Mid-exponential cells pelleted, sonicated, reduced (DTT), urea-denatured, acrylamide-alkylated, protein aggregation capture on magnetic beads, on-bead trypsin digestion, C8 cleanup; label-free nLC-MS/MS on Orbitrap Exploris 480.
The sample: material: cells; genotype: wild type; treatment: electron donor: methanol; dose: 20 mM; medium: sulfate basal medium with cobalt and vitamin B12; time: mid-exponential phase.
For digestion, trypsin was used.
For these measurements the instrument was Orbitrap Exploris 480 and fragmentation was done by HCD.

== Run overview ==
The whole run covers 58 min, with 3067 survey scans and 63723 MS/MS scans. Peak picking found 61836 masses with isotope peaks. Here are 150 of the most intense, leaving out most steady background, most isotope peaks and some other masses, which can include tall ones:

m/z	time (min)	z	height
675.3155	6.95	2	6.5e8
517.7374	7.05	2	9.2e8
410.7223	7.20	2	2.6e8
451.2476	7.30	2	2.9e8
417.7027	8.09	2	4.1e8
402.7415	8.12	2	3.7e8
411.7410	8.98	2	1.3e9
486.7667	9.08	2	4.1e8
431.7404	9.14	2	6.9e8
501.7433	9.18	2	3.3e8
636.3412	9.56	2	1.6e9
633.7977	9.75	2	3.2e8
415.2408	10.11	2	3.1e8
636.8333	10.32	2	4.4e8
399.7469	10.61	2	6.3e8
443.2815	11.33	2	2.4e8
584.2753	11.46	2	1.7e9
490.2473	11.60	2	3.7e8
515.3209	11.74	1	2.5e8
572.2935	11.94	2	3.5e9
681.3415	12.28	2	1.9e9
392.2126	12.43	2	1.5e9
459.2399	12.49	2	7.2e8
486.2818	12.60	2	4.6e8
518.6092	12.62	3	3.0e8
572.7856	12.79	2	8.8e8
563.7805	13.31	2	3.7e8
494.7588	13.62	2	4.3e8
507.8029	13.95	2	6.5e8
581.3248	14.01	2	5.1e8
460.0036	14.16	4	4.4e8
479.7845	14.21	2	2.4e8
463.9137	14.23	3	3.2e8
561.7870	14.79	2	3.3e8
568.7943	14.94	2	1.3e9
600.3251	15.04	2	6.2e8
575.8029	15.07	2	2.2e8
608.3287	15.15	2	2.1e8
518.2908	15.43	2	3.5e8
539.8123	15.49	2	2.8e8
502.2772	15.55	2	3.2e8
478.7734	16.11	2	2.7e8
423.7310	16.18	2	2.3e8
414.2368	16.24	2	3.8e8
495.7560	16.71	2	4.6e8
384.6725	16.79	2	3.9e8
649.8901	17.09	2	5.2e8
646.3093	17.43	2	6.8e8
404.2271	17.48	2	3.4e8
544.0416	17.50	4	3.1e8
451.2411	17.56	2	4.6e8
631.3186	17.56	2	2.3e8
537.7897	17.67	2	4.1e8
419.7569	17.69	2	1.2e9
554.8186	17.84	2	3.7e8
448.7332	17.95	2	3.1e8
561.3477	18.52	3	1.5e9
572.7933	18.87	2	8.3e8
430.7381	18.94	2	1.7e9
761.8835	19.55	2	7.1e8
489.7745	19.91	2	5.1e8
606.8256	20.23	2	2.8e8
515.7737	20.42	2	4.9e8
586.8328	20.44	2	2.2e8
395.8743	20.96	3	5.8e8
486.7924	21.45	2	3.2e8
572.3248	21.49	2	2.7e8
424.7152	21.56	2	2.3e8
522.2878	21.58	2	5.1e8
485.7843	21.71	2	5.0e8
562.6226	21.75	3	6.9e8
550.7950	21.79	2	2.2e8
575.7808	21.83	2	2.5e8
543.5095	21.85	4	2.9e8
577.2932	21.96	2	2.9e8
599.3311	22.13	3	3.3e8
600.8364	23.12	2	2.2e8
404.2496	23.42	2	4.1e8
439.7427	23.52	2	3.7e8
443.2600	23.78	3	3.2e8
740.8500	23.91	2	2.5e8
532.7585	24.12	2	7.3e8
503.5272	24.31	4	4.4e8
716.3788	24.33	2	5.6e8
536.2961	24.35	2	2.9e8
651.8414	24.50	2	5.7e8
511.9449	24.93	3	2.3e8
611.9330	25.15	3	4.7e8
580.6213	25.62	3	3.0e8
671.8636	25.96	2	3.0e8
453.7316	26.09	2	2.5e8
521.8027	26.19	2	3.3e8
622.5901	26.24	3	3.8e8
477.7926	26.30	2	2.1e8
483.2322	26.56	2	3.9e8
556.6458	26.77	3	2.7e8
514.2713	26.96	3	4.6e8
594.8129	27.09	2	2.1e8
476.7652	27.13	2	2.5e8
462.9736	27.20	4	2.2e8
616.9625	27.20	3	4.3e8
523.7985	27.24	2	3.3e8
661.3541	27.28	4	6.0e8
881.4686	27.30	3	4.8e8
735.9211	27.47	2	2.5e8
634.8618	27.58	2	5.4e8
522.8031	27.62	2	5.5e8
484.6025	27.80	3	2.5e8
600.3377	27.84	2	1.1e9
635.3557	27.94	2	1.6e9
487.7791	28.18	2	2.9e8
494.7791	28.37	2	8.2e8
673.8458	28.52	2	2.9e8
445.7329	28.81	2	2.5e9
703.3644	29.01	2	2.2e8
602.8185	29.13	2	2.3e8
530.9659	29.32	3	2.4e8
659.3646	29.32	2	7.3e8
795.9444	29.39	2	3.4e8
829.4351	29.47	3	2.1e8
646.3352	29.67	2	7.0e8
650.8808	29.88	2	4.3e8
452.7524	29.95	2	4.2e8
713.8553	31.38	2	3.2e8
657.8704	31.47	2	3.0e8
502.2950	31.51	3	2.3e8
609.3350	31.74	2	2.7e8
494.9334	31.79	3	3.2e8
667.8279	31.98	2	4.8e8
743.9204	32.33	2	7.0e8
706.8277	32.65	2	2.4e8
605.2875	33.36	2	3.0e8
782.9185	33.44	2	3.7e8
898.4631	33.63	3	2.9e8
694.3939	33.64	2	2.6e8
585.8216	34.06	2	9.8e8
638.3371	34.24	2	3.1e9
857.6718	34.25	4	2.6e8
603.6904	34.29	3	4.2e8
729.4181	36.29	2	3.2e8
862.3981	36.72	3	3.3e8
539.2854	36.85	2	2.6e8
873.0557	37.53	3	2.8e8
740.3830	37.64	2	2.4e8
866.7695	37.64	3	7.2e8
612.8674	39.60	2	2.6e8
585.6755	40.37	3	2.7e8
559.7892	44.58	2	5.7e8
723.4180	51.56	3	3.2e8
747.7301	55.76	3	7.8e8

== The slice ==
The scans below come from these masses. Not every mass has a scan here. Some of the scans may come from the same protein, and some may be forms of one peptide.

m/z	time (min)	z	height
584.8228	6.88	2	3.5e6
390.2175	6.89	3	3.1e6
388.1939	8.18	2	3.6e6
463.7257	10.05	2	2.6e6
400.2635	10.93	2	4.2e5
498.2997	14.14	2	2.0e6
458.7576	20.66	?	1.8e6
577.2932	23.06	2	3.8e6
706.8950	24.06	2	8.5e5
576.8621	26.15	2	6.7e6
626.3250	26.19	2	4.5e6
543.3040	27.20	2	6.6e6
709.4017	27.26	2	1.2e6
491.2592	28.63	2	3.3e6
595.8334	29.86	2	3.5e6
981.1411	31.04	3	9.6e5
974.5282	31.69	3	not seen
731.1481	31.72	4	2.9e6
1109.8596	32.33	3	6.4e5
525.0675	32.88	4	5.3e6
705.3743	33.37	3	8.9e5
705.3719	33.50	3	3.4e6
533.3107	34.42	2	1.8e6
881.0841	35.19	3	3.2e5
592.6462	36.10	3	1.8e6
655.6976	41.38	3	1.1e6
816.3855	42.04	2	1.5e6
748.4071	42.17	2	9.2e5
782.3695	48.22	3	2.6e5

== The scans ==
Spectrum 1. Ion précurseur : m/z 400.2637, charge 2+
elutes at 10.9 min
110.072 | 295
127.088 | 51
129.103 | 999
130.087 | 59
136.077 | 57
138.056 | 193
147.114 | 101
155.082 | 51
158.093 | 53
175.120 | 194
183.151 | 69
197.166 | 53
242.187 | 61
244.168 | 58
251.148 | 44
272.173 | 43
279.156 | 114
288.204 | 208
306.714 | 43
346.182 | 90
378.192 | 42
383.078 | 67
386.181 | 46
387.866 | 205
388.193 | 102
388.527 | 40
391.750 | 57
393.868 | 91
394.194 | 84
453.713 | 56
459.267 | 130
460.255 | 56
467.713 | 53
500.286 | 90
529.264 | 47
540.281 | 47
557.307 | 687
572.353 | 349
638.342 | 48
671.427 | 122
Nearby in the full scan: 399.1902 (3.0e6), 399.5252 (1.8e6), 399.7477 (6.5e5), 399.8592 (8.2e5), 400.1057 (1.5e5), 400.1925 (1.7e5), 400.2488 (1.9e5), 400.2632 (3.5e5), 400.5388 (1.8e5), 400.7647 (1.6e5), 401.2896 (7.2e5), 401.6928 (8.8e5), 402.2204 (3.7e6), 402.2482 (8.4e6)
Rank 1: KVLLGGGR
Assignment confidence: probable
What each peak is: {"158.093": "y1-NH3", "175.120": "y1", "346.182": "y4", "391.750": "prec-NH3²⁺", "459.267": "y5", "572.353": "y6", "671.427": "y7"}

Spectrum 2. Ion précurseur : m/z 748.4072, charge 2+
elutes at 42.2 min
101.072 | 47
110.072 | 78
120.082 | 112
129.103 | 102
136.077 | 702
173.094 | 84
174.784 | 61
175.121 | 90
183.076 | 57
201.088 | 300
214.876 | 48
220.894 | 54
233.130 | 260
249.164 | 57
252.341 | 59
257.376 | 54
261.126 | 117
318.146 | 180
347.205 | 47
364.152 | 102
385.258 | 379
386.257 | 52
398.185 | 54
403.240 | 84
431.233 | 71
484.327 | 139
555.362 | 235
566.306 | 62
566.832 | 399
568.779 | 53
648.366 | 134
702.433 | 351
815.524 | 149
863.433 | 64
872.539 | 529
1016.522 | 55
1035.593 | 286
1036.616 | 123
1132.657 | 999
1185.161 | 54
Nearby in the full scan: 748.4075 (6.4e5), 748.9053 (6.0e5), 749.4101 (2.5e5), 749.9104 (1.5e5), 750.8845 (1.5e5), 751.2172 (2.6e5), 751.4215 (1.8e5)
Rank 1: EAYPYGLFAVPLR
Assignment confidence: secure
What each peak is: {"120.082": "F immonium", "136.077": "Y immonium", "173.094": "a2", "175.121": "y1", "183.076": "b2-H2O", "201.088": "b2", "233.130": "internal YP-CO", "261.126": "internal YP", "318.146": "internal PYG", "364.152": "b3", "385.258": "y3", "431.233": "internal PYGL", "484.327": "y4", "555.362": "y5", "566.832": "y10²⁺", "648.366": "y11²⁺", "702.433": "y6", "815.524": "y7", "872.539": "y8", "1132.657": "y10"}

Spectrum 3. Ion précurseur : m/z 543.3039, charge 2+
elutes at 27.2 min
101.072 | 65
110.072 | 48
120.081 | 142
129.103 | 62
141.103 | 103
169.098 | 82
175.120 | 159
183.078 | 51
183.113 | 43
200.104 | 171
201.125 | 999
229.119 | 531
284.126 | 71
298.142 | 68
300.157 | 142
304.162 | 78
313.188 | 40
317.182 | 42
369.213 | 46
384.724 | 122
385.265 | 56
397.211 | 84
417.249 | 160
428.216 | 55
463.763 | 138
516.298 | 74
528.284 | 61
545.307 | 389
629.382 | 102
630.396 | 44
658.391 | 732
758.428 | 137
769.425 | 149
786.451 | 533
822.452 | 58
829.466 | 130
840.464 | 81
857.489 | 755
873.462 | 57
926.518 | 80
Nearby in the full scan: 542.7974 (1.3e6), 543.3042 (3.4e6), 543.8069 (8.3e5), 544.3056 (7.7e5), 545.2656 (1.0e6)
Rank 1: DLAQLQLER
Assignment confidence: secure
What each peak is: {"101.072": "Q immonium", "175.120": "y1", "200.104": "internal AQ", "201.125": "a2", "229.119": "b2", "300.157": "b3", "304.162": "y2", "313.188": "internal LAQ", "384.724": "y6-H2O²⁺", "417.249": "y3", "428.216": "b4", "528.284": "y4-NH3", "545.307": "y4", "658.391": "y5", "769.425": "y6-NH3", "786.451": "y6", "840.464": "y7-NH3", "857.489": "y7"}

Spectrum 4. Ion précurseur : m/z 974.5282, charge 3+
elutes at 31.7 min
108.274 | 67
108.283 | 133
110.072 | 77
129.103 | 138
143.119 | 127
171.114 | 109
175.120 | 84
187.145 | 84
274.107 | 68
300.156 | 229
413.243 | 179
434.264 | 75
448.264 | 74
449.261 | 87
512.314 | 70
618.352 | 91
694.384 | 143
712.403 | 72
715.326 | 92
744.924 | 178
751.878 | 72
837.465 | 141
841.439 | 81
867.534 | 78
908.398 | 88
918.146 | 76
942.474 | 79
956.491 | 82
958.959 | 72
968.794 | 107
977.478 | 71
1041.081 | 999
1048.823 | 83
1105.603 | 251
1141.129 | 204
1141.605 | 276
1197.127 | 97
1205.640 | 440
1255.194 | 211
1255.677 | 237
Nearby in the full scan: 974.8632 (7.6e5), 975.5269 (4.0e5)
Rank 1: GIELVEAEPYFGKPGVPGVDRPPTQLR
Assignment confidence: probable
What each peak is: {"143.119": "a2", "171.114": "b2", "175.120": "y1", "300.156": "b3", "413.243": "b4", "434.264": "y7²⁺", "512.314": "b5", "618.352": "y11²⁺", "694.384": "b7-H2O", "712.403": "b7", "744.924": "y14²⁺", "837.465": "y16²⁺", "841.439": "b8", "867.534": "y7", "1041.081": "y19²⁺", "1105.603": "y20²⁺", "1141.129": "y21²⁺", "1197.127": "y22-NH3²⁺", "1205.640": "y22²⁺", "1255.194": "y23²⁺"}

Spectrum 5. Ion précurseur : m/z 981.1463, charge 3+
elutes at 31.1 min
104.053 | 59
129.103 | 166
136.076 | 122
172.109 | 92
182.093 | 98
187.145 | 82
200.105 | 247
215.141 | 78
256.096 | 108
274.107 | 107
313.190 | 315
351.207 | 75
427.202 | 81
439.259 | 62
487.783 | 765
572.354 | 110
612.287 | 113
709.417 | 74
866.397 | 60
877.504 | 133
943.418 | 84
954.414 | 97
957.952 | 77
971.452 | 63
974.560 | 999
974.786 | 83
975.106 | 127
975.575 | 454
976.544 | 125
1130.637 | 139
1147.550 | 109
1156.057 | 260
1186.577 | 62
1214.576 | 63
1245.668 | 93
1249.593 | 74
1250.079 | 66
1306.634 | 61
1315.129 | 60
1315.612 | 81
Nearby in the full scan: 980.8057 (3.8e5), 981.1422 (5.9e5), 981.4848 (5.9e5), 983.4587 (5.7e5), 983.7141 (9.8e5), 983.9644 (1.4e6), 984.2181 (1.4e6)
Rank 1: QAIMADPNWNGGNYYDGVPPAHGLAVGR at M+1
Assignment confidence: favoured
Could also be: QAIMADPNWN[Deamidated]GGNYYDGVPPAHGLAVGR - outside chance
What each peak is, taking the likeliest candidate: {"104.053": "M immonium", "136.076": "Y immonium", "172.109": "a2", "182.093": "b2-H2O", "200.105": "b2", "313.190": "b3", "351.207": "internal GVPP", "427.202": "b4-NH3", "439.259": "y9²⁺", "487.783": "y10²⁺", "572.354": "y6", "612.287": "b6-H2O", "709.417": "y7", "877.504": "y9", "974.560": "y10", "974.786": "prec-H2O³⁺", "1130.637": "y12", "1147.550": "y22-NH3²⁺", "1156.057": "y22²⁺", "1245.668": "y13"}

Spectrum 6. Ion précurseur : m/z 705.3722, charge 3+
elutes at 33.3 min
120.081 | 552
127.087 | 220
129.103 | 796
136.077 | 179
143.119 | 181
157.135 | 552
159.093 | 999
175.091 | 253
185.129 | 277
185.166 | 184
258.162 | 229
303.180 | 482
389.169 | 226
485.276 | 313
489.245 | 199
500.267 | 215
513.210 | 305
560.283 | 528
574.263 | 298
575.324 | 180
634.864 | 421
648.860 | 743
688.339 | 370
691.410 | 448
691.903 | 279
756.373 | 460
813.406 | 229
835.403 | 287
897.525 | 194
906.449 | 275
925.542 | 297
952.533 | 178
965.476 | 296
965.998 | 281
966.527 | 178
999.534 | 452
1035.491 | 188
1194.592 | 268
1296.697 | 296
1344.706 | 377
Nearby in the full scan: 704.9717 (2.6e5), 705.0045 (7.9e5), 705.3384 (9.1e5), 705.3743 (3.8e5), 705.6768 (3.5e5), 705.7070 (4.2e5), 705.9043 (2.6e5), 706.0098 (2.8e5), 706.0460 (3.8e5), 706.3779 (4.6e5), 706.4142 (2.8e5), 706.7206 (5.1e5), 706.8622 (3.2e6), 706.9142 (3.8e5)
Rank 1: ALGEEAAKPVIEAFQAADQR
Assignment confidence: secure
What each peak is: {"120.081": "F immonium", "157.135": "a2", "185.129": "b2", "303.180": "y2", "489.245": "y4", "560.283": "y5", "688.339": "y6", "835.403": "y7", "906.449": "y8", "966.527": "b10", "1035.491": "y9", "1344.706": "y12"}

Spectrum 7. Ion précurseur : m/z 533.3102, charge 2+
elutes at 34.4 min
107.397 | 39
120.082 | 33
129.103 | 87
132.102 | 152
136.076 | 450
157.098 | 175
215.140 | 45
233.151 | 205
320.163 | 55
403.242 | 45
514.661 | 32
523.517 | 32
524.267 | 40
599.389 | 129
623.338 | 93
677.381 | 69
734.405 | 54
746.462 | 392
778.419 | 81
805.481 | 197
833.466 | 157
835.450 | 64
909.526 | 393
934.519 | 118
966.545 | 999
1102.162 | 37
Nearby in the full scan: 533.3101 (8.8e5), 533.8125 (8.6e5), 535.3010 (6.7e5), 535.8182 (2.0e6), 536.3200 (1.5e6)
Rank 1: VGYFRPITL
Assignment confidence: secure
What each peak is: {"120.082": "F immonium", "129.103": "a2", "132.102": "y1", "136.076": "Y immonium", "157.098": "b2", "215.140": "y2-H2O", "233.151": "y2", "320.163": "b3", "524.267": "internal GYFR", "599.389": "y5", "623.338": "b5", "746.462": "y6", "805.481": "a7", "833.466": "b7", "909.526": "y7", "934.519": "b8", "966.545": "y8"}

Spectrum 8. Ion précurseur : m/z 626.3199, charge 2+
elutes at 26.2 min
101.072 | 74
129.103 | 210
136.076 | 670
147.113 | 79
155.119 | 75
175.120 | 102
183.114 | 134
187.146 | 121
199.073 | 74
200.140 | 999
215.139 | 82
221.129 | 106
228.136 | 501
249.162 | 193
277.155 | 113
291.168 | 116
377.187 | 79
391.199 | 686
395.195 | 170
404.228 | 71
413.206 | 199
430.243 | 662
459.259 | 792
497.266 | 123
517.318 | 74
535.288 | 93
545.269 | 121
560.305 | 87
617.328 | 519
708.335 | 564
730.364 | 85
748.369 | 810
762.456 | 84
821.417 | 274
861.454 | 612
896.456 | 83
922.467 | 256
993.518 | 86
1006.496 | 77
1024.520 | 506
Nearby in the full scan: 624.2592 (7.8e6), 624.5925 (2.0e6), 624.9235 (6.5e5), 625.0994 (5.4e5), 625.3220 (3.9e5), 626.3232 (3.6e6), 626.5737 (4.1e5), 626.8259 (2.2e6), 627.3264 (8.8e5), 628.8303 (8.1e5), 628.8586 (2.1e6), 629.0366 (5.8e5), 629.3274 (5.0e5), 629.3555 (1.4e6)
Rank 1: ESLTIYDPASR
Assignment confidence: secure
What each peak is: {"136.076": "Y immonium", "175.120": "y1", "199.073": "b2-H2O", "413.206": "b4-H2O", "430.243": "y4", "545.269": "y5", "708.335": "y6", "821.417": "y7", "922.467": "y8"}

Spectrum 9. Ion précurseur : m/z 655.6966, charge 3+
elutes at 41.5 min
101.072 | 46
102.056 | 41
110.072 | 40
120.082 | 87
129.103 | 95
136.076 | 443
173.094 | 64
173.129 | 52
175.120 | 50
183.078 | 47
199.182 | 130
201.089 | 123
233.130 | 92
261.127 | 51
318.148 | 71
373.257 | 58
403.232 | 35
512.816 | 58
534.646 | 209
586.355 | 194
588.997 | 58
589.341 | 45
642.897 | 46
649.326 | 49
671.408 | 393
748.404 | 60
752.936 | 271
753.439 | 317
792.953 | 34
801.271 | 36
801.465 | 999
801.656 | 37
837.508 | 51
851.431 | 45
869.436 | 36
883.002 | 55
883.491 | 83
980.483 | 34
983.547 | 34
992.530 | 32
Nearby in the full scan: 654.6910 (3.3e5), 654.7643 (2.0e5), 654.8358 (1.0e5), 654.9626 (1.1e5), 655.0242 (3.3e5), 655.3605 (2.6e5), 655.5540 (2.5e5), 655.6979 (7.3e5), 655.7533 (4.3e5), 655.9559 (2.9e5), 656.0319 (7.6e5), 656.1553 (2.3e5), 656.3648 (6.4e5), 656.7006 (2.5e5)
Relative to scan 2, the neutral mass is about 469.27 Da heavier. Recurring here: that scan's b2 and y1. Shifted by that mass, divided by the ion's charge: that scan's y10²⁺ to 801.465 (y14²⁺ here), y11²⁺ to 883.002 (y15²⁺ here).
Rank 1: EAYPYGLFAVPLRDVVR
Assignment confidence: secure
What each peak is: {"102.056": "a1", "120.082": "F immonium", "136.076": "Y immonium", "173.094": "a2", "175.120": "y1", "183.078": "b2-H2O", "201.089": "b2", "233.130": "internal YP-CO", "261.127": "internal YP", "318.148": "internal PYG", "373.257": "y3", "512.816": "y9²⁺", "534.646": "y14³⁺", "586.355": "y10²⁺", "588.997": "y15³⁺", "642.897": "y11²⁺", "671.408": "y12²⁺", "752.936": "y13²⁺", "753.439": "y13²⁺ iso1", "792.953": "y14-NH3²⁺", "801.465": "y14²⁺", "837.508": "y7-NH3", "883.002": "y15²⁺"}

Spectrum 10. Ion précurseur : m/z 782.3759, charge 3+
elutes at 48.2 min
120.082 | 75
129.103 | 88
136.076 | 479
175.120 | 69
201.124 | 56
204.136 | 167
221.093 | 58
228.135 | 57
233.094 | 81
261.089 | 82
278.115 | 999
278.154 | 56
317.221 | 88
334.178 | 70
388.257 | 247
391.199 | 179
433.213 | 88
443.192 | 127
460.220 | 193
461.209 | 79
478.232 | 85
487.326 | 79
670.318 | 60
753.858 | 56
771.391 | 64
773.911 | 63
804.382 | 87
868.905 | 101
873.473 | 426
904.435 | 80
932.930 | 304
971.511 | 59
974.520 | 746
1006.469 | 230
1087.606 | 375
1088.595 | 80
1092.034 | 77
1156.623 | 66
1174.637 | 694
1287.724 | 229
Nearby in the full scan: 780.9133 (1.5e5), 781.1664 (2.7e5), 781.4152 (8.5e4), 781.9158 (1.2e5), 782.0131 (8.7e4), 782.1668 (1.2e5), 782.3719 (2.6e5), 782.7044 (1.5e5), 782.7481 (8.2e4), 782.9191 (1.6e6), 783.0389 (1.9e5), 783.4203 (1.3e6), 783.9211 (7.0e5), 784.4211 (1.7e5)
Rank 1: YGLFGAETWTEAMREAIEDR
Assignment confidence: probable
What each peak is: {"120.082": "F immonium", "136.076": "Y immonium", "175.120": "y1", "221.093": "b2", "334.178": "b3", "753.858": "y12²⁺", "804.382": "y13²⁺", "868.905": "y14²⁺", "932.930": "y16²⁺", "1006.469": "y17²⁺"}
Further peaks fit a co-eluting peptide: YNLSLTGDDVVALGK [z=2] - y2 204.136, b2 278.115, y3 317.221, y4 388.257, b3 391.199, b4 478.232, y5 487.326, y9 873.473, y10 974.520, y11 1087.606, y12 1174.637, y13 1287.724

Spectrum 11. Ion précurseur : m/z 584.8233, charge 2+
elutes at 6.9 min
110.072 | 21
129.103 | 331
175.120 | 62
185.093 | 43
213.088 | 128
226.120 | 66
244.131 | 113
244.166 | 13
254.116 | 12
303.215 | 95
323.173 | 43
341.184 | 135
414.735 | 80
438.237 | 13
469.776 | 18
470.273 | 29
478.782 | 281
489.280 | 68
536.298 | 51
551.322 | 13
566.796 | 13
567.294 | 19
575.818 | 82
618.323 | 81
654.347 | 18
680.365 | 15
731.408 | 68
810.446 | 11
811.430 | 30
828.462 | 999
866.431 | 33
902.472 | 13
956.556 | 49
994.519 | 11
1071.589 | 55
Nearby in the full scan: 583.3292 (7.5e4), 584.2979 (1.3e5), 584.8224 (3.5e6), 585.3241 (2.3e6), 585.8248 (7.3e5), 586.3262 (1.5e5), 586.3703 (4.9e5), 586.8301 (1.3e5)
Rank 1: PDKPIEGEKR
Assignment confidence: secure
What each peak is: {"175.120": "y1", "185.093": "a2", "213.088": "b2", "244.131": "internal DK", "303.215": "y2", "323.173": "b3-H2O", "341.184": "b3", "414.735": "y7²⁺", "438.237": "b4", "469.776": "y8-H2O²⁺", "470.273": "y8-NH3²⁺", "478.782": "y8²⁺", "489.280": "y4", "536.298": "y9²⁺", "551.322": "b5", "575.818": "prec-H2O²⁺", "618.323": "y5", "654.347": "internal PIEGEK", "680.365": "b6", "731.408": "y6", "810.446": "y7-H2O", "811.430": "y7-NH3", "828.462": "y7", "866.431": "b8", "956.556": "y8", "994.519": "b9", "1071.589": "y9"}

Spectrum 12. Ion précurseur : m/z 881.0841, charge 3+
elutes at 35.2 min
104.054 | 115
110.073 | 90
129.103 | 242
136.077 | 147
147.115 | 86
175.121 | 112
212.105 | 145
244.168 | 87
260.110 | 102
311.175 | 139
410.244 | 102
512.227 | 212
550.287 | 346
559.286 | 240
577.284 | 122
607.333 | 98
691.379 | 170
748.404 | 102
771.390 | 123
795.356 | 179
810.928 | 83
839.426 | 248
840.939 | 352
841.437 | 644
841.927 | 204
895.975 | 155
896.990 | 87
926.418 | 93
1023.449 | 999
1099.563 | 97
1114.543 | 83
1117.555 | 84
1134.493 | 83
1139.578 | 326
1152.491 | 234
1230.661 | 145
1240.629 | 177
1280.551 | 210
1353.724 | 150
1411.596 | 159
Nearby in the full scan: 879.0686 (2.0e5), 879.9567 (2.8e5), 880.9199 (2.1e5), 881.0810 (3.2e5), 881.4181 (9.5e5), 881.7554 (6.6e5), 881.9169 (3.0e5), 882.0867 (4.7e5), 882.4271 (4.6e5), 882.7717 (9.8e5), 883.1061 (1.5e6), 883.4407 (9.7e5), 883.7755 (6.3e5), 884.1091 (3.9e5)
Rank 1: KAFTATAGPGNTLMQEPMSMAEAMR
Assignment confidence: probable
What each peak is: {"104.054": "M immonium", "175.121": "y1", "212.105": "internal GPG", "260.110": "internal MQ", "512.227": "y9²⁺", "550.287": "b12-H2O²⁺", "559.286": "b12²⁺", "577.284": "y5", "691.379": "b7", "748.404": "b8", "795.356": "y7", "1023.449": "y9", "1099.563": "b12-H2O", "1117.555": "b12", "1134.493": "y10-H2O", "1152.491": "y10", "1230.661": "b13", "1280.551": "y11", "1411.596": "y12"}

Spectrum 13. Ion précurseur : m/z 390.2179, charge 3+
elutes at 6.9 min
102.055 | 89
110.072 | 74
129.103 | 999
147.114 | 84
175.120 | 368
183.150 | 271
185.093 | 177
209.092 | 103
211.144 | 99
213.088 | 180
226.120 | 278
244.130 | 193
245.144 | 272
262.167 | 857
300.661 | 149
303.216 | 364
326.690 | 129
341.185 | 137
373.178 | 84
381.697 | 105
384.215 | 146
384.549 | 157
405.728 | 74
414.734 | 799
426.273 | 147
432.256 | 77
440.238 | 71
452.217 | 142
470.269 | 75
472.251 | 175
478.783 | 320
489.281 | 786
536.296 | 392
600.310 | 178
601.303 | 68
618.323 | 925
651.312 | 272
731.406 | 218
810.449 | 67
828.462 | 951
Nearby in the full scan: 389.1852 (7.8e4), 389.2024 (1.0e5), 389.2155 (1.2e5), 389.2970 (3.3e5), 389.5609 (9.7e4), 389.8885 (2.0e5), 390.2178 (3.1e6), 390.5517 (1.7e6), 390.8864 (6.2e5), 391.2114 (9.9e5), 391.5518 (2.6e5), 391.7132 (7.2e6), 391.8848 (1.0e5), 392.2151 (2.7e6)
Same neutral mass as scan 11, at another charge and at about the same time. Shared peaks include that scan's y2, y4, y5, y6, y7, y7²⁺, y8²⁺ and y9²⁺.
Rank 1: PDKPIEGEKR
Assignment confidence: secure
What each peak is: {"102.055": "E immonium", "175.120": "y1", "183.150": "internal PI-CO", "185.093": "a2", "211.144": "internal PI", "213.088": "b2", "244.130": "internal DK", "245.144": "y4²⁺", "300.661": "y5-H2O²⁺", "303.216": "y2", "341.185": "b3", "384.215": "prec-H2O³⁺", "384.549": "prec-H2O³⁺ iso1", "405.728": "y7-H2O²⁺", "414.734": "y7²⁺", "432.256": "y3", "470.269": "y8-NH3²⁺", "472.251": "y4-NH3", "478.783": "y8²⁺", "489.281": "y4", "536.296": "y9²⁺", "600.310": "y5-H2O", "601.303": "y5-NH3", "618.323": "y5", "731.406": "y6", "810.449": "y7-H2O", "828.462": "y7"}

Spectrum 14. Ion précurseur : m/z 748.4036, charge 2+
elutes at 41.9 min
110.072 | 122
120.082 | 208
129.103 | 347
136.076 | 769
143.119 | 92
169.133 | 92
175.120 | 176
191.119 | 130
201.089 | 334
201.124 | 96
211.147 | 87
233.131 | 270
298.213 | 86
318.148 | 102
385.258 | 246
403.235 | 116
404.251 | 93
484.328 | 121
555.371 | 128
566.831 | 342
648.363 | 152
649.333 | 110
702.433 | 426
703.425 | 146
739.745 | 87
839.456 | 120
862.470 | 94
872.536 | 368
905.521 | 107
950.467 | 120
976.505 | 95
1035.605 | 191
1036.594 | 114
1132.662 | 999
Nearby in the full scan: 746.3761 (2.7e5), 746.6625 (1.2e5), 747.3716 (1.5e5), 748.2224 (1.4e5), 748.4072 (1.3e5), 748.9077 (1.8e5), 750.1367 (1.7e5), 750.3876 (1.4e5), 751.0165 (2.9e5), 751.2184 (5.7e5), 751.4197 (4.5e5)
The same precursor as scan 2 and at about the same time. Shared peaks include scan 2's y3, y4, y5, y6, y8, y10, y10²⁺ and y11²⁺.
Rank 1: EAYPYGLFAVPLR
Assignment confidence: secure
What each peak is: {"120.082": "F immonium", "136.076": "Y immonium", "175.120": "y1", "201.089": "b2", "211.147": "internal PL", "318.148": "internal PYG", "385.258": "y3", "484.328": "y4", "555.371": "y5", "566.831": "y10²⁺", "648.363": "y11²⁺", "702.433": "y6", "872.536": "y8", "1035.605": "y9", "1132.662": "y10"}

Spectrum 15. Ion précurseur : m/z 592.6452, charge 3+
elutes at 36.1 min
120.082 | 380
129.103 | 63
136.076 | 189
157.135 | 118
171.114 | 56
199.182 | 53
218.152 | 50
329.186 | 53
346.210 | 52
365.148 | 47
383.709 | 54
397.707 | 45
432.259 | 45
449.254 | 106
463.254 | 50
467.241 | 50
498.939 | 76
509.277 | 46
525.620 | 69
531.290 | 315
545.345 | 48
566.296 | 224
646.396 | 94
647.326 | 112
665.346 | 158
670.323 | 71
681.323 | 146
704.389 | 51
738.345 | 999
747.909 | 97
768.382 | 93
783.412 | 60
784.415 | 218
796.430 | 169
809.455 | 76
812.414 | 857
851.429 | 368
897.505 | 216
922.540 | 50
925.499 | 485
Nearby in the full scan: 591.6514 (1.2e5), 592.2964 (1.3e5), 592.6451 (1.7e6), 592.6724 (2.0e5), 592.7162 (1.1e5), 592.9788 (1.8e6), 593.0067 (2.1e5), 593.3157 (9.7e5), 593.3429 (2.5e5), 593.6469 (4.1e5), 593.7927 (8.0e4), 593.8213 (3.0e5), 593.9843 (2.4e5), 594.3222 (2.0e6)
Rank 1: YRFPTFILGDGYQAK
Assignment confidence: secure
What each peak is: {"120.082": "F immonium", "129.103": "y1-H2O", "136.076": "Y immonium", "171.114": "internal LG", "218.152": "y2", "329.186": "y3-NH3", "346.210": "y3", "397.707": "b6-H2O²⁺", "463.254": "b7²⁺", "467.241": "b3", "509.277": "y4", "566.296": "y5", "647.326": "b5-H2O", "665.346": "b5", "681.323": "y6", "738.345": "y7", "784.415": "a6", "812.414": "b6", "851.429": "y8", "897.505": "a7", "925.499": "b7"}
Further peaks fit a co-eluting peptide: ALPPFDAAALYTLKER [z=3] - y3 432.259, y4 545.345, y5 646.396, b8 783.412, y6 809.455, y7 922.540

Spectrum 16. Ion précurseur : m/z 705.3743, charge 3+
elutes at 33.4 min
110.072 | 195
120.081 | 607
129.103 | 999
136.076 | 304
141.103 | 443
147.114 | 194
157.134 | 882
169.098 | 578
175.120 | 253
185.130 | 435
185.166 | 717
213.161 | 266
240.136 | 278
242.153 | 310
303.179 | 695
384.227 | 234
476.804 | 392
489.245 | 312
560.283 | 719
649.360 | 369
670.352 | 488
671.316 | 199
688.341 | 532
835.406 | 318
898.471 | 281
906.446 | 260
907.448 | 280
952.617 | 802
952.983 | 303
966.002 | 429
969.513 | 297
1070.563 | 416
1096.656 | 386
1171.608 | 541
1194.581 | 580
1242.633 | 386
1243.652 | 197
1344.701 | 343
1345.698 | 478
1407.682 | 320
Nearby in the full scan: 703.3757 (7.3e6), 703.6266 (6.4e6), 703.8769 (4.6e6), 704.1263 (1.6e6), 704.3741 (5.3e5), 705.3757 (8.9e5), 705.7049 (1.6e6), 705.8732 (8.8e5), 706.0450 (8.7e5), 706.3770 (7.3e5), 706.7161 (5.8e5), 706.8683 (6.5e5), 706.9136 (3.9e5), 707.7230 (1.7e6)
Same precursor as scan 6 and at about the same time. Recurring here: that scan's b2, y2, y4, y5, y6, y7, y8 and y12.
Rank 1: ALGEEAAKPVIEAFQAADQR
Assignment confidence: secure
What each peak is: {"120.081": "F immonium", "157.134": "a2", "175.120": "y1", "185.130": "b2", "242.153": "b3", "303.179": "y2", "489.245": "y4", "560.283": "y5", "671.316": "y6-NH3", "688.341": "y6", "835.406": "y7", "906.446": "y8", "907.448": "y8 iso1", "1344.701": "y12", "1345.698": "y12 iso1"}

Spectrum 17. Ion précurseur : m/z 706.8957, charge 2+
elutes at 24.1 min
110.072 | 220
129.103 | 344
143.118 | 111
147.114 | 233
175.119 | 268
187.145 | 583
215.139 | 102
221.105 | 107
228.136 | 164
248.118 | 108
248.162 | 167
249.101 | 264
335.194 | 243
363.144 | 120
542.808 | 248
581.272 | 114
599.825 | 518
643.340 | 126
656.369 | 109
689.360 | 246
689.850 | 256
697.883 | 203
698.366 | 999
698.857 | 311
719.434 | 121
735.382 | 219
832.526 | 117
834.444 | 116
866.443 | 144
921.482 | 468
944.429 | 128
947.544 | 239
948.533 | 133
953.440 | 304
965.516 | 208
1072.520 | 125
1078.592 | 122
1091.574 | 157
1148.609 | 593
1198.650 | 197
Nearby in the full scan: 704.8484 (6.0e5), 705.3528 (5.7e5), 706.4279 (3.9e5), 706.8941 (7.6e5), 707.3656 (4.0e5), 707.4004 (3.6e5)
Rank 1: TLGGHDLTAVISTK
Assignment confidence: secure
What each peak is: {"110.072": "H immonium", "129.103": "y1-H2O", "147.114": "y1", "187.145": "a2", "215.139": "b2", "228.136": "internal LGG", "248.162": "y2", "335.194": "y3", "542.808": "y10²⁺", "581.272": "b6", "599.825": "y12²⁺", "656.369": "y13²⁺", "719.434": "y7", "832.526": "y8", "866.443": "b9", "947.544": "y9", "965.516": "b10", "1078.592": "b11", "1198.650": "y12"}

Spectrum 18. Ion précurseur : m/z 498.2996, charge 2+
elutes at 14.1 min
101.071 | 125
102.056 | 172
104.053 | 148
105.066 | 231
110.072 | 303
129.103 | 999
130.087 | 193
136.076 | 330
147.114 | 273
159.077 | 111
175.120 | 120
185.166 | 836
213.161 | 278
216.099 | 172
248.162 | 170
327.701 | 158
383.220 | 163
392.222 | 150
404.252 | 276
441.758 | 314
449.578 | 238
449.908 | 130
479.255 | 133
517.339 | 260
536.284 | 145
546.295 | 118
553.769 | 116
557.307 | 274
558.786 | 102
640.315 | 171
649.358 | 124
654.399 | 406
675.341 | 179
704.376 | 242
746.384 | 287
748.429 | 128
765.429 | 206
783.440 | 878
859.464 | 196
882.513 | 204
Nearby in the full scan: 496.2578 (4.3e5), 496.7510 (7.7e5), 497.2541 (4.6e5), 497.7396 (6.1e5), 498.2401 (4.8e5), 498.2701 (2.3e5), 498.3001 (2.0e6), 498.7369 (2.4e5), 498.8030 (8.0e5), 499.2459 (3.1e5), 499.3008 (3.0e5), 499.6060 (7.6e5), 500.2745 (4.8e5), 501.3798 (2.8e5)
Rank 1: LVEHLGVTK
Assignment confidence: secure
What each peak is: {"102.056": "E immonium", "110.072": "H immonium", "129.103": "y1-H2O", "130.087": "y1-NH3", "147.114": "y1", "185.166": "a2", "213.161": "b2", "248.162": "y2", "327.701": "y6²⁺", "383.220": "y7-H2O²⁺", "392.222": "y7²⁺", "404.252": "y4", "441.758": "y8²⁺", "479.255": "b4", "517.339": "y5", "649.358": "b6", "654.399": "y6", "748.429": "b7", "765.429": "y7-H2O", "783.440": "y7", "882.513": "y8"}

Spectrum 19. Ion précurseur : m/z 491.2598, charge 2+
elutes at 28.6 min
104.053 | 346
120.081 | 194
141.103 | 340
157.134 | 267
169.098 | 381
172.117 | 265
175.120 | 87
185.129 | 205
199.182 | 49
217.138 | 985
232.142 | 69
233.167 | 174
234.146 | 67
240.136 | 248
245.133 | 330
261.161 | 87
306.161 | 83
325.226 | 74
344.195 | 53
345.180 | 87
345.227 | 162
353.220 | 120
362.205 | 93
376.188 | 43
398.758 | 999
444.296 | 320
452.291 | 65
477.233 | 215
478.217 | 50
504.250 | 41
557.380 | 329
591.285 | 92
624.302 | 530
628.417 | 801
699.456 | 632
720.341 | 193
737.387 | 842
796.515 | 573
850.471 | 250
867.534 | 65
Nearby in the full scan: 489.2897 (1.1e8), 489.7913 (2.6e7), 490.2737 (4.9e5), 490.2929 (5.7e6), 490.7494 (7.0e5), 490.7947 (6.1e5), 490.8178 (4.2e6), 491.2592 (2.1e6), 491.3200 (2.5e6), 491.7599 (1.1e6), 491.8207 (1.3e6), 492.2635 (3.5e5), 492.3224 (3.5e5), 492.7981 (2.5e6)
Rank 1: MLLFDQSK
Assignment confidence: secure
What each peak is: {"104.053": "M immonium", "120.081": "F immonium", "217.138": "a2", "234.146": "y2", "245.133": "b2", "344.195": "y3-H2O", "345.180": "y3-NH3", "362.205": "y3", "376.188": "internal LFD", "477.233": "y4", "504.250": "internal LFDQ", "624.302": "y5", "737.387": "y6", "850.471": "y7"}
Further peaks fit a co-eluting peptide: IAPAALVLGR [z=2] - y1 175.120, b2 185.129, y2 232.142, y3 345.227, b4 353.220, y4 444.296, y5 557.380, y6 628.417, y7 699.456

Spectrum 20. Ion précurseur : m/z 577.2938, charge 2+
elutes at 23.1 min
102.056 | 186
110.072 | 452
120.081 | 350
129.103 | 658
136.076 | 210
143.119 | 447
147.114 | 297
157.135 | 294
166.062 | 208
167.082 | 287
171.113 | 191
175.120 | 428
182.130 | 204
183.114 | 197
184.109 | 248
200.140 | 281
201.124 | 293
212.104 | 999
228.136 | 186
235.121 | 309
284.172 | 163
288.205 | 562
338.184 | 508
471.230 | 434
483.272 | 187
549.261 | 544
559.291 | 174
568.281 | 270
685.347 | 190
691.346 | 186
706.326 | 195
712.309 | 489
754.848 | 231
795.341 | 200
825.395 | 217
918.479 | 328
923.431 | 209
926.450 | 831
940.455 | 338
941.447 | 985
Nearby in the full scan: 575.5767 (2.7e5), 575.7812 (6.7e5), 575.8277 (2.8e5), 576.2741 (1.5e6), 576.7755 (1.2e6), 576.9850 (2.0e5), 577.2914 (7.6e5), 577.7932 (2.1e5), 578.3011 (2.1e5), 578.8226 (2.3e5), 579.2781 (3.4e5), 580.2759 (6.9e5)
Rank 1: QVTIMQDYR
Assignment confidence: secure
What each peak is: {"136.076": "Y immonium", "175.120": "y1", "200.140": "a2", "228.136": "b2", "338.184": "y2", "568.281": "prec-H2O²⁺", "712.309": "y5", "825.395": "y6", "926.450": "y7"}

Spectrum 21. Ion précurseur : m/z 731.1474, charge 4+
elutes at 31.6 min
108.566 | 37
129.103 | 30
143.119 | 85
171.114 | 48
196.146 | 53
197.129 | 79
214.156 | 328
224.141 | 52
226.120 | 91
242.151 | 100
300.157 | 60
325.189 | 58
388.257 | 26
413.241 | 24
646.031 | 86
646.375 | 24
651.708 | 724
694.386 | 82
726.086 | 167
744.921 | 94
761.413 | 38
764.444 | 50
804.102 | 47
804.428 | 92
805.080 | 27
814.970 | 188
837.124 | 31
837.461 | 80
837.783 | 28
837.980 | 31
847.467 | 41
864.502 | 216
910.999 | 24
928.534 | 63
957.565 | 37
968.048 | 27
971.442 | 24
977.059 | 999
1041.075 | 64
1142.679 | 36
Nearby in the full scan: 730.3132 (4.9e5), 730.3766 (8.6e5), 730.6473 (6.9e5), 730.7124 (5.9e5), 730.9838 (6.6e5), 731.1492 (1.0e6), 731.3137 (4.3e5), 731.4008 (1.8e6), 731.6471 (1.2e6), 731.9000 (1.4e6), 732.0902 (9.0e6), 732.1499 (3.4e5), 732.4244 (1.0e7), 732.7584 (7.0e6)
The same neutral mass as scan 4, at another charge and at about the same time. Recurring here: that scan's b2, b3, b4, y14²⁺ and y19²⁺.
Rank 1: GIELVEAEPYFGKPGVPGVDRPPTQLR
Assignment confidence: probable
What each peak is: {"143.119": "a2", "171.114": "b2", "300.157": "b3", "413.241": "b4", "694.386": "y19³⁺", "744.921": "y14²⁺", "804.102": "y22³⁺", "837.124": "y23³⁺", "837.461": "y23³⁺ iso1", "1041.075": "y19²⁺"}

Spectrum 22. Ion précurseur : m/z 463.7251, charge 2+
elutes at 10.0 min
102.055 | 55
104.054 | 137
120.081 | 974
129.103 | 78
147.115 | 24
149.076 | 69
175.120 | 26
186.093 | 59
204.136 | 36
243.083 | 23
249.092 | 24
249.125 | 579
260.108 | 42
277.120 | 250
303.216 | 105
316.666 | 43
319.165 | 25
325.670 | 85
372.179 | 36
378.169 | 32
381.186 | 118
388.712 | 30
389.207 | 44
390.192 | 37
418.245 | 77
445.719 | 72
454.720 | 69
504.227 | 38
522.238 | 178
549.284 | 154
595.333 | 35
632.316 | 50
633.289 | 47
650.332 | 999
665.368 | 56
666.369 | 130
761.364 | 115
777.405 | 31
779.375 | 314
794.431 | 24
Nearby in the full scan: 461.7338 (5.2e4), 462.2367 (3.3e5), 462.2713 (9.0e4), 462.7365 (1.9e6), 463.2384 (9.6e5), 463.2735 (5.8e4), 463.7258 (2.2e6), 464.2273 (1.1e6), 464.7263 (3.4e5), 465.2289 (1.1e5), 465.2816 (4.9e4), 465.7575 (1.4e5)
Rank 1: FETMDRK
Assignment confidence: secure
What each peak is: {"102.055": "E immonium", "104.054": "M immonium", "120.081": "F immonium", "129.103": "y1-H2O", "147.115": "y1", "249.125": "a2", "277.120": "b2", "303.216": "y2", "316.666": "y5-H2O²⁺", "325.670": "y5²⁺", "378.169": "b3", "381.186": "y6-H2O²⁺", "390.192": "y6²⁺", "418.245": "y3", "454.720": "prec-H2O²⁺", "504.227": "internal TMDR", "549.284": "y4", "632.316": "y5-H2O", "650.332": "y5", "761.364": "y6-H2O", "779.375": "y6"}

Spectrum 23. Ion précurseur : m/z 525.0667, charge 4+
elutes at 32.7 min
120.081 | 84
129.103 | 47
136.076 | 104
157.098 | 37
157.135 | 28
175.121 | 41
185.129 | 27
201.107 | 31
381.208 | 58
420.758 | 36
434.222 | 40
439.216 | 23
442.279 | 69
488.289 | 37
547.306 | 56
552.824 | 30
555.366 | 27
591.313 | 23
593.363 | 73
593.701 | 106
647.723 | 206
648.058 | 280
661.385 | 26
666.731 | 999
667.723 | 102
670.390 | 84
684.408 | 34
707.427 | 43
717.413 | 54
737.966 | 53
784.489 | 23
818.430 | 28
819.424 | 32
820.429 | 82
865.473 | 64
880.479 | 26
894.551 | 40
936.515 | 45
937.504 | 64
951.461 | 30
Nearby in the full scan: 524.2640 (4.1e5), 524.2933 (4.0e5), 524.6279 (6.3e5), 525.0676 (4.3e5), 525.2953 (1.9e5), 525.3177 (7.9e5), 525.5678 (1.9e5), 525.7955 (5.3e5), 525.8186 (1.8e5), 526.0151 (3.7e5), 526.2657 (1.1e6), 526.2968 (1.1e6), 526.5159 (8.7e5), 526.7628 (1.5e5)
Rank 1: VGYFRPITLRPLPVEAIR
Assignment confidence: probable
What each peak is: {"120.081": "F immonium", "129.103": "a2", "136.076": "Y immonium", "157.098": "b2", "157.135": "internal AI-CO", "175.121": "y1", "185.129": "internal AI", "488.289": "y4", "593.363": "y15³⁺", "593.701": "y15³⁺ iso1", "647.723": "y16³⁺", "648.058": "y16³⁺ iso1", "666.731": "y17³⁺", "684.408": "y6", "707.427": "b12²⁺", "737.966": "y13²⁺", "894.551": "y8"}
Further peaks fit a co-eluting peptide: LGYGILGMAR [z=2] - y4 434.222, y5 547.306, y7 717.413, y8 880.479, y9 937.504

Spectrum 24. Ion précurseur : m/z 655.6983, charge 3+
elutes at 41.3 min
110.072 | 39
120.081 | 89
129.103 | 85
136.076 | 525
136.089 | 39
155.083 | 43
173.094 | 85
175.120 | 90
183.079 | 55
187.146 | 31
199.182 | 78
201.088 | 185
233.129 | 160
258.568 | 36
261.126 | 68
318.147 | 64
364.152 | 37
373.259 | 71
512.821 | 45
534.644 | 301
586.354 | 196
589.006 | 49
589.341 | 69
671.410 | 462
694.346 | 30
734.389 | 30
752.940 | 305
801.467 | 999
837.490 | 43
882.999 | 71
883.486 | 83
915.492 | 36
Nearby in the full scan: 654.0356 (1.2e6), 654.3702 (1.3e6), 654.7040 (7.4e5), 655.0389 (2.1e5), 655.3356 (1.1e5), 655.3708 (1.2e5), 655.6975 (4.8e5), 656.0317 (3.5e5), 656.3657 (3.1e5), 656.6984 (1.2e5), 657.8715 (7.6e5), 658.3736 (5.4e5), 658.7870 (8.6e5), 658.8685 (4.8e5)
Same precursor as scan 9 and at about the same time. Shared peaks include scan 9's y9²⁺, y10²⁺, y12²⁺, y13²⁺, y14²⁺, y14³⁺, y15²⁺ and y15³⁺.
Rank 1: EAYPYGLFAVPLRDVVR
Assignment confidence: secure
What each peak is: {"120.081": "F immonium", "136.076": "Y immonium", "173.094": "a2", "175.120": "y1", "183.079": "b2-H2O", "201.088": "b2", "233.129": "internal YP-CO", "261.126": "internal YP", "318.147": "internal PYG", "364.152": "b3", "373.259": "y3", "512.821": "y9²⁺", "534.644": "y14³⁺", "586.354": "y10²⁺", "589.006": "y15³⁺", "589.341": "y15³⁺ iso1", "671.410": "y12²⁺", "752.940": "y13²⁺", "801.467": "y14²⁺", "882.999": "y15²⁺"}

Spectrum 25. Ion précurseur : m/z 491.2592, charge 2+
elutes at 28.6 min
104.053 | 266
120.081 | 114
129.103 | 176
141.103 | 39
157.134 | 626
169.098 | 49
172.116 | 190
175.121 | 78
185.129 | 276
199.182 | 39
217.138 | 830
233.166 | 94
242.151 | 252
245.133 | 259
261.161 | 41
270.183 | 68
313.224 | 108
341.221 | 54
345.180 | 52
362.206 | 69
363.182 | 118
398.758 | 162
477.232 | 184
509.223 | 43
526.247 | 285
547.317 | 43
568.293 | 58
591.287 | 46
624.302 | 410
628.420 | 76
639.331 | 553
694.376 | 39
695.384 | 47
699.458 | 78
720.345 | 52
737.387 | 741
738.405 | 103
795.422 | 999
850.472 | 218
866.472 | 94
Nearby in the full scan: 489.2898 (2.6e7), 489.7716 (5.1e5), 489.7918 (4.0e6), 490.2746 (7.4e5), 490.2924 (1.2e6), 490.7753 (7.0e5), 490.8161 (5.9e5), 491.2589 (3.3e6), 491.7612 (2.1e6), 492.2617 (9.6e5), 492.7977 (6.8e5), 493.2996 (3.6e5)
Same precursor as scan 19 and at about the same time. Recurring here: scan 19's b2, y3, y4, y5, y6 and y7.
Rank 1: MLLFDQSK
Assignment confidence: secure
What each peak is: {"104.053": "M immonium", "120.081": "F immonium", "129.103": "y1-H2O", "217.138": "a2", "245.133": "b2", "345.180": "y3-NH3", "362.206": "y3", "477.232": "y4", "624.302": "y5", "737.387": "y6", "850.472": "y7"}
Further peaks fit a co-eluting peptide: ALGVLYGMR [z=2] - y1 175.121, b2 185.129, b3 242.151, b4 341.221, y3 363.182, y4 526.247, y5 639.331, y6 738.405, y7 795.422

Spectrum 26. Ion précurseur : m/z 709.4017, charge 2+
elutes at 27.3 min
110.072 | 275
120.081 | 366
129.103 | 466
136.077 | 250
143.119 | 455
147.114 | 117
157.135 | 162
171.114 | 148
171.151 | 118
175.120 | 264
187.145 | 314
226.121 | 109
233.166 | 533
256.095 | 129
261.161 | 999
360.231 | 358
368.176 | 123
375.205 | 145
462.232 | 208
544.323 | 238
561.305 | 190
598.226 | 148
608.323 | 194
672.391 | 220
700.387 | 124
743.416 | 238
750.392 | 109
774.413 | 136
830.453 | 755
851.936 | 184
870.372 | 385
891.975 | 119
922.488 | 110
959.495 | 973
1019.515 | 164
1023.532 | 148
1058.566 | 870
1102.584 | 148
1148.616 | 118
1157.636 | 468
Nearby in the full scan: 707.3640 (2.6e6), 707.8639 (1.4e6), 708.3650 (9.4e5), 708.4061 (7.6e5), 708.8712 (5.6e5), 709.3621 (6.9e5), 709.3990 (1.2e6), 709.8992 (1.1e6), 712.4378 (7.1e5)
Rank 1: FLVVESAQGQLAR
Assignment confidence: secure
What each peak is: {"120.081": "F immonium", "175.120": "y1", "233.166": "a2", "261.161": "b2", "360.231": "b3", "544.323": "y5", "700.387": "prec-H2O²⁺", "743.416": "y7", "830.453": "y8", "959.495": "y9", "1058.566": "y10", "1157.636": "y11"}

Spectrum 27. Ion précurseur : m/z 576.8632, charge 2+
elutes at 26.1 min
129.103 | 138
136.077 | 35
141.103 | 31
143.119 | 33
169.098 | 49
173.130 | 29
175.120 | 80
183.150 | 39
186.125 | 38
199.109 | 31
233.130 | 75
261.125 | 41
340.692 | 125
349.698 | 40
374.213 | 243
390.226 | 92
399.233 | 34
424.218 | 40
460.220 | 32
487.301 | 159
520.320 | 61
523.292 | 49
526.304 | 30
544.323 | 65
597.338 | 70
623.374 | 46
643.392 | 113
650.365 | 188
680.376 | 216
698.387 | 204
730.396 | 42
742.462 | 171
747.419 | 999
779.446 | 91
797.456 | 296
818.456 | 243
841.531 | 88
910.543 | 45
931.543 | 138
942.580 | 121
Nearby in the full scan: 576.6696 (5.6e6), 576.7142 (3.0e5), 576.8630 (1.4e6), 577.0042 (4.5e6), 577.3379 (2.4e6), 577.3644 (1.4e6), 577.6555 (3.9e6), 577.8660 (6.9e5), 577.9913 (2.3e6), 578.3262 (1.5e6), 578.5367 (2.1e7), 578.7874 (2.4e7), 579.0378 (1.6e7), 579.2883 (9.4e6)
Rank 1: LPTVVVIQQR
Assignment confidence: secure
What each peak is: {"175.120": "y1", "183.150": "a2", "520.320": "y9²⁺", "544.323": "y4", "643.392": "y5", "742.462": "y6", "841.531": "y7", "942.580": "y8"}
Further peaks fit a co-eluting peptide: AGKPATATVLAPYAQLR [z=3] - y4 487.301, b6 526.304, b7 597.338, y5 650.365, b8 698.387, y6 747.419, b9 797.456, y7 818.456, b10 910.543, y8 931.543

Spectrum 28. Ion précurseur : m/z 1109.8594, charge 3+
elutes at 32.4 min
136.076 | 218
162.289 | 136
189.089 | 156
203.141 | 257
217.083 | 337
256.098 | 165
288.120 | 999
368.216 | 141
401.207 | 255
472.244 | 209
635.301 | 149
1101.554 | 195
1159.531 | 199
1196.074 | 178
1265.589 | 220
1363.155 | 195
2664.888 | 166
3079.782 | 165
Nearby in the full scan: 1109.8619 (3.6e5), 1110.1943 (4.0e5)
Rank 1: no reliable match

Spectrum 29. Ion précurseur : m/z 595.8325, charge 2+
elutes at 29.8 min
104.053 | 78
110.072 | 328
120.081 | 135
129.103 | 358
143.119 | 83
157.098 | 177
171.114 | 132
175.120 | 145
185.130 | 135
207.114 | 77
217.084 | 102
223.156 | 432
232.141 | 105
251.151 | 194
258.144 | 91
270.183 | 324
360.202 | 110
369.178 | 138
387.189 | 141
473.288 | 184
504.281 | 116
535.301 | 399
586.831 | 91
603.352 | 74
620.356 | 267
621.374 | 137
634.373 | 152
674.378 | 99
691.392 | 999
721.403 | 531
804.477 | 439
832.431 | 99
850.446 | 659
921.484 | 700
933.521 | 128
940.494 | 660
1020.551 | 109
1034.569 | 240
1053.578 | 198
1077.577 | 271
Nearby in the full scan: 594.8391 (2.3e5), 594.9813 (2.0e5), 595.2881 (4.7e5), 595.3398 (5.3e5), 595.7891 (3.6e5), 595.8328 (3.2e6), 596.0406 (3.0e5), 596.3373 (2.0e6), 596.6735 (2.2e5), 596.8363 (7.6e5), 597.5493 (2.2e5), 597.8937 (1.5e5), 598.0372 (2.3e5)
Rank 1: LGSELGVGFGVR
Assignment confidence: secure
What each peak is: {"120.081": "F immonium", "143.119": "a2", "171.114": "b2", "175.120": "y1", "258.144": "b3", "270.183": "internal LGV", "369.178": "b4-H2O", "387.189": "b4", "535.301": "y5", "586.831": "prec-H2O²⁺", "634.373": "y6", "691.392": "y7", "804.477": "y8", "933.521": "y9", "1020.551": "y10", "1077.577": "y11"}

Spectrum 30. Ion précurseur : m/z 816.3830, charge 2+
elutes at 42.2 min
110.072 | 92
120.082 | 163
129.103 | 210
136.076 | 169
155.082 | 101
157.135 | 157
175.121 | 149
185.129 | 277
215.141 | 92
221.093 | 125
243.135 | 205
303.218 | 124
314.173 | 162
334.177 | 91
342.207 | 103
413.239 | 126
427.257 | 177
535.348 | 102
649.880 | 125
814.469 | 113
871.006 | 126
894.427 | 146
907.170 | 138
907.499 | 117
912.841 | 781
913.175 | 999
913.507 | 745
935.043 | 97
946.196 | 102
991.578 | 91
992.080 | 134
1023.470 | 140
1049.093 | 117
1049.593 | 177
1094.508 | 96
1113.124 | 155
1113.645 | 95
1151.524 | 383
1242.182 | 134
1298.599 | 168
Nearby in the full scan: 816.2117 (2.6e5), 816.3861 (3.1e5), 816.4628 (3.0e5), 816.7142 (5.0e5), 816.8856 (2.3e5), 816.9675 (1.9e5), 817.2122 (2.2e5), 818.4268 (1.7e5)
Relative to scan 10, the neutral mass is about 713.35 Da lighter. Shared peaks include scan 10's b2, b3 and y1.
Rank 1: YGLFGAETWTEAMR
Assignment confidence: secure
What each peak is: {"120.082": "F immonium", "136.076": "Y immonium", "175.121": "y1", "221.093": "b2", "334.177": "b3", "894.427": "y7", "1023.470": "y8", "1094.508": "y9", "1151.524": "y10", "1298.599": "y11"}

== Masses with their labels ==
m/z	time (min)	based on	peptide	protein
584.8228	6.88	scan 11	PDKPIEGEKR	2-oxoglutarate ferredoxin oxidoreductase subunit alpha (A0A1M6HUB1)
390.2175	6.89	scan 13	PDKPIEGEKR	2-oxoglutarate ferredoxin oxidoreductase subunit alpha (A0A1M6HUB1)
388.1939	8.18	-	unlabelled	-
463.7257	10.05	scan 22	FETMDRK	Phenylacetate-coenzyme A ligase (A0A4P6HKR9)
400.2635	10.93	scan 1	KVLLGGGR	Molybdenum-pterin-binding protein (A0A4P6HNP2)
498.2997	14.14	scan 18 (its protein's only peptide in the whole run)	LVEHLGVTK	metXA (rests on one peptide)
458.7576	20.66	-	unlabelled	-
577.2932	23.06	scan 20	QVTIMQDYR	Phenylacetate-coenzyme A ligase (A0A4P6HKR9)
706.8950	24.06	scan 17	TLGGHDLTAVISTK	Molybdenum-pterin-binding protein (A0A4P6HNP2)
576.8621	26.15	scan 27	LPTVVVIQQR	2-oxoglutarate ferredoxin oxidoreductase subunit alpha (A0A1M6HUB1)
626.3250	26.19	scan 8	ESLTIYDPASR	2-oxoglutarate ferredoxin oxidoreductase subunit alpha (A0A1M6HUB1)
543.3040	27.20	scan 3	DLAQLQLER	Phenylacetate-coenzyme A ligase (A0A4P6HKR9)
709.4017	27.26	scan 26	FLVVESAQGQLAR	2-oxoglutarate ferredoxin oxidoreductase subunit alpha (A0A1M6HUB1)
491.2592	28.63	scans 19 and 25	MLLFDQSK	DUF1640 domain-containing protein (A0A4P6HMU1)
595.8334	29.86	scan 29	LGSELGVGFGVR	Phenylacetate-coenzyme A ligase (A0A4P6HKR9)
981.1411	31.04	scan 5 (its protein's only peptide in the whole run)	QAIMADPNWNGGNYYDGVPPAHGLAVGR at M+1 (uncertain)	metXA (rests on one peptide)
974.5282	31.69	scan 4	GIELVEAEPYFGKPGVPGVDRPPTQLR	2-oxoglutarate ferredoxin oxidoreductase subunit alpha (A0A1M6HUB1)
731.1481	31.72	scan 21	GIELVEAEPYFGKPGVPGVDRPPTQLR	2-oxoglutarate ferredoxin oxidoreductase subunit alpha (A0A1M6HUB1)
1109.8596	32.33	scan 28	unlabelled	-
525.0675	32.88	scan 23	VGYFRPITLRPLPVEAIR	2-oxoglutarate ferredoxin oxidoreductase subunit alpha (A0A1M6HUB1)
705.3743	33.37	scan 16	ALGEEAAKPVIEAFQAADQR	DUF1640 domain-containing protein (A0A4P6HMU1)
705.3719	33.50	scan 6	ALGEEAAKPVIEAFQAADQR	DUF1640 domain-containing protein (A0A4P6HMU1)
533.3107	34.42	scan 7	VGYFRPITL	2-oxoglutarate ferredoxin oxidoreductase subunit alpha (A0A1M6HUB1)
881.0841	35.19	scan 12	KAFTATAGPGNTLMQEPMSMAEAMR	2-oxoglutarate ferredoxin oxidoreductase subunit alpha (A0A1M6HUB1)
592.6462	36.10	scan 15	YRFPTFILGDGYQAK	a variant or close relative of 2-oxoglutarate ferredoxin oxidoreductase subunit alpha (A0A1M6HUB1)
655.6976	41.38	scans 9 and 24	EAYPYGLFAVPLRDVVR	Phenylacetate-coenzyme A ligase (A0A4P6HKR9)
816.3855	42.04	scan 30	YGLFGAETWTEAMR	Phenylacetate-coenzyme A ligase (A0A4P6HKR9)
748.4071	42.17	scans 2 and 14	EAYPYGLFAVPLR	Phenylacetate-coenzyme A ligase (A0A4P6HKR9)
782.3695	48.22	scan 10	YGLFGAETWTEAMREAIEDR	Phenylacetate-coenzyme A ligase (A0A4P6HKR9)

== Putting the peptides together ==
- Scans 1 and 17: 2 peptides of Molybdenum-pterin-binding protein (C3Y92_14650, A0A4P6HNP2, Solidesulfovibrio carbinolicus). These scans cover residues 97-104 and 254-267 of its 370 residues.
- Scans 2, 3, 9, 10, 14, 20, 22, 24, 29 and 30: 8 peptides of Phenylacetate-coenzyme A ligase (C3Y92_04285, A0A4P6HKR9, Solidesulfovibrio carbinolicus). These scans cover residues 9-24, 72-88, 168-176, 208-227 and 400-411 of its 439 residues.
- Scans 4, 7, 8, 11, 12, 13, 15, 21, 23, 26 and 27: 9 peptides of 2-oxoglutarate ferredoxin oxidoreductase subunit alpha (SAMN02745219_02100, A0A1M6HUB1, Desulfofundulus thermosubterraneus) or of its close relatives.
- Scans 5 and 18: 2 peptides of Homoserine O-acetyltransferase (metXA, A0A4P6HN95, Solidesulfovibrio carbinolicus). These scans cover residues 148-156 and 206-233 of its 397 residues.
- Scans 6, 16, 19 and 25: 2 peptides of DUF1640 domain-containing protein (C3Y92_08755, A0A4P6HMU1, Solidesulfovibrio carbinolicus). These scans cover residues 1-8 and 13-32 of its 91 residues.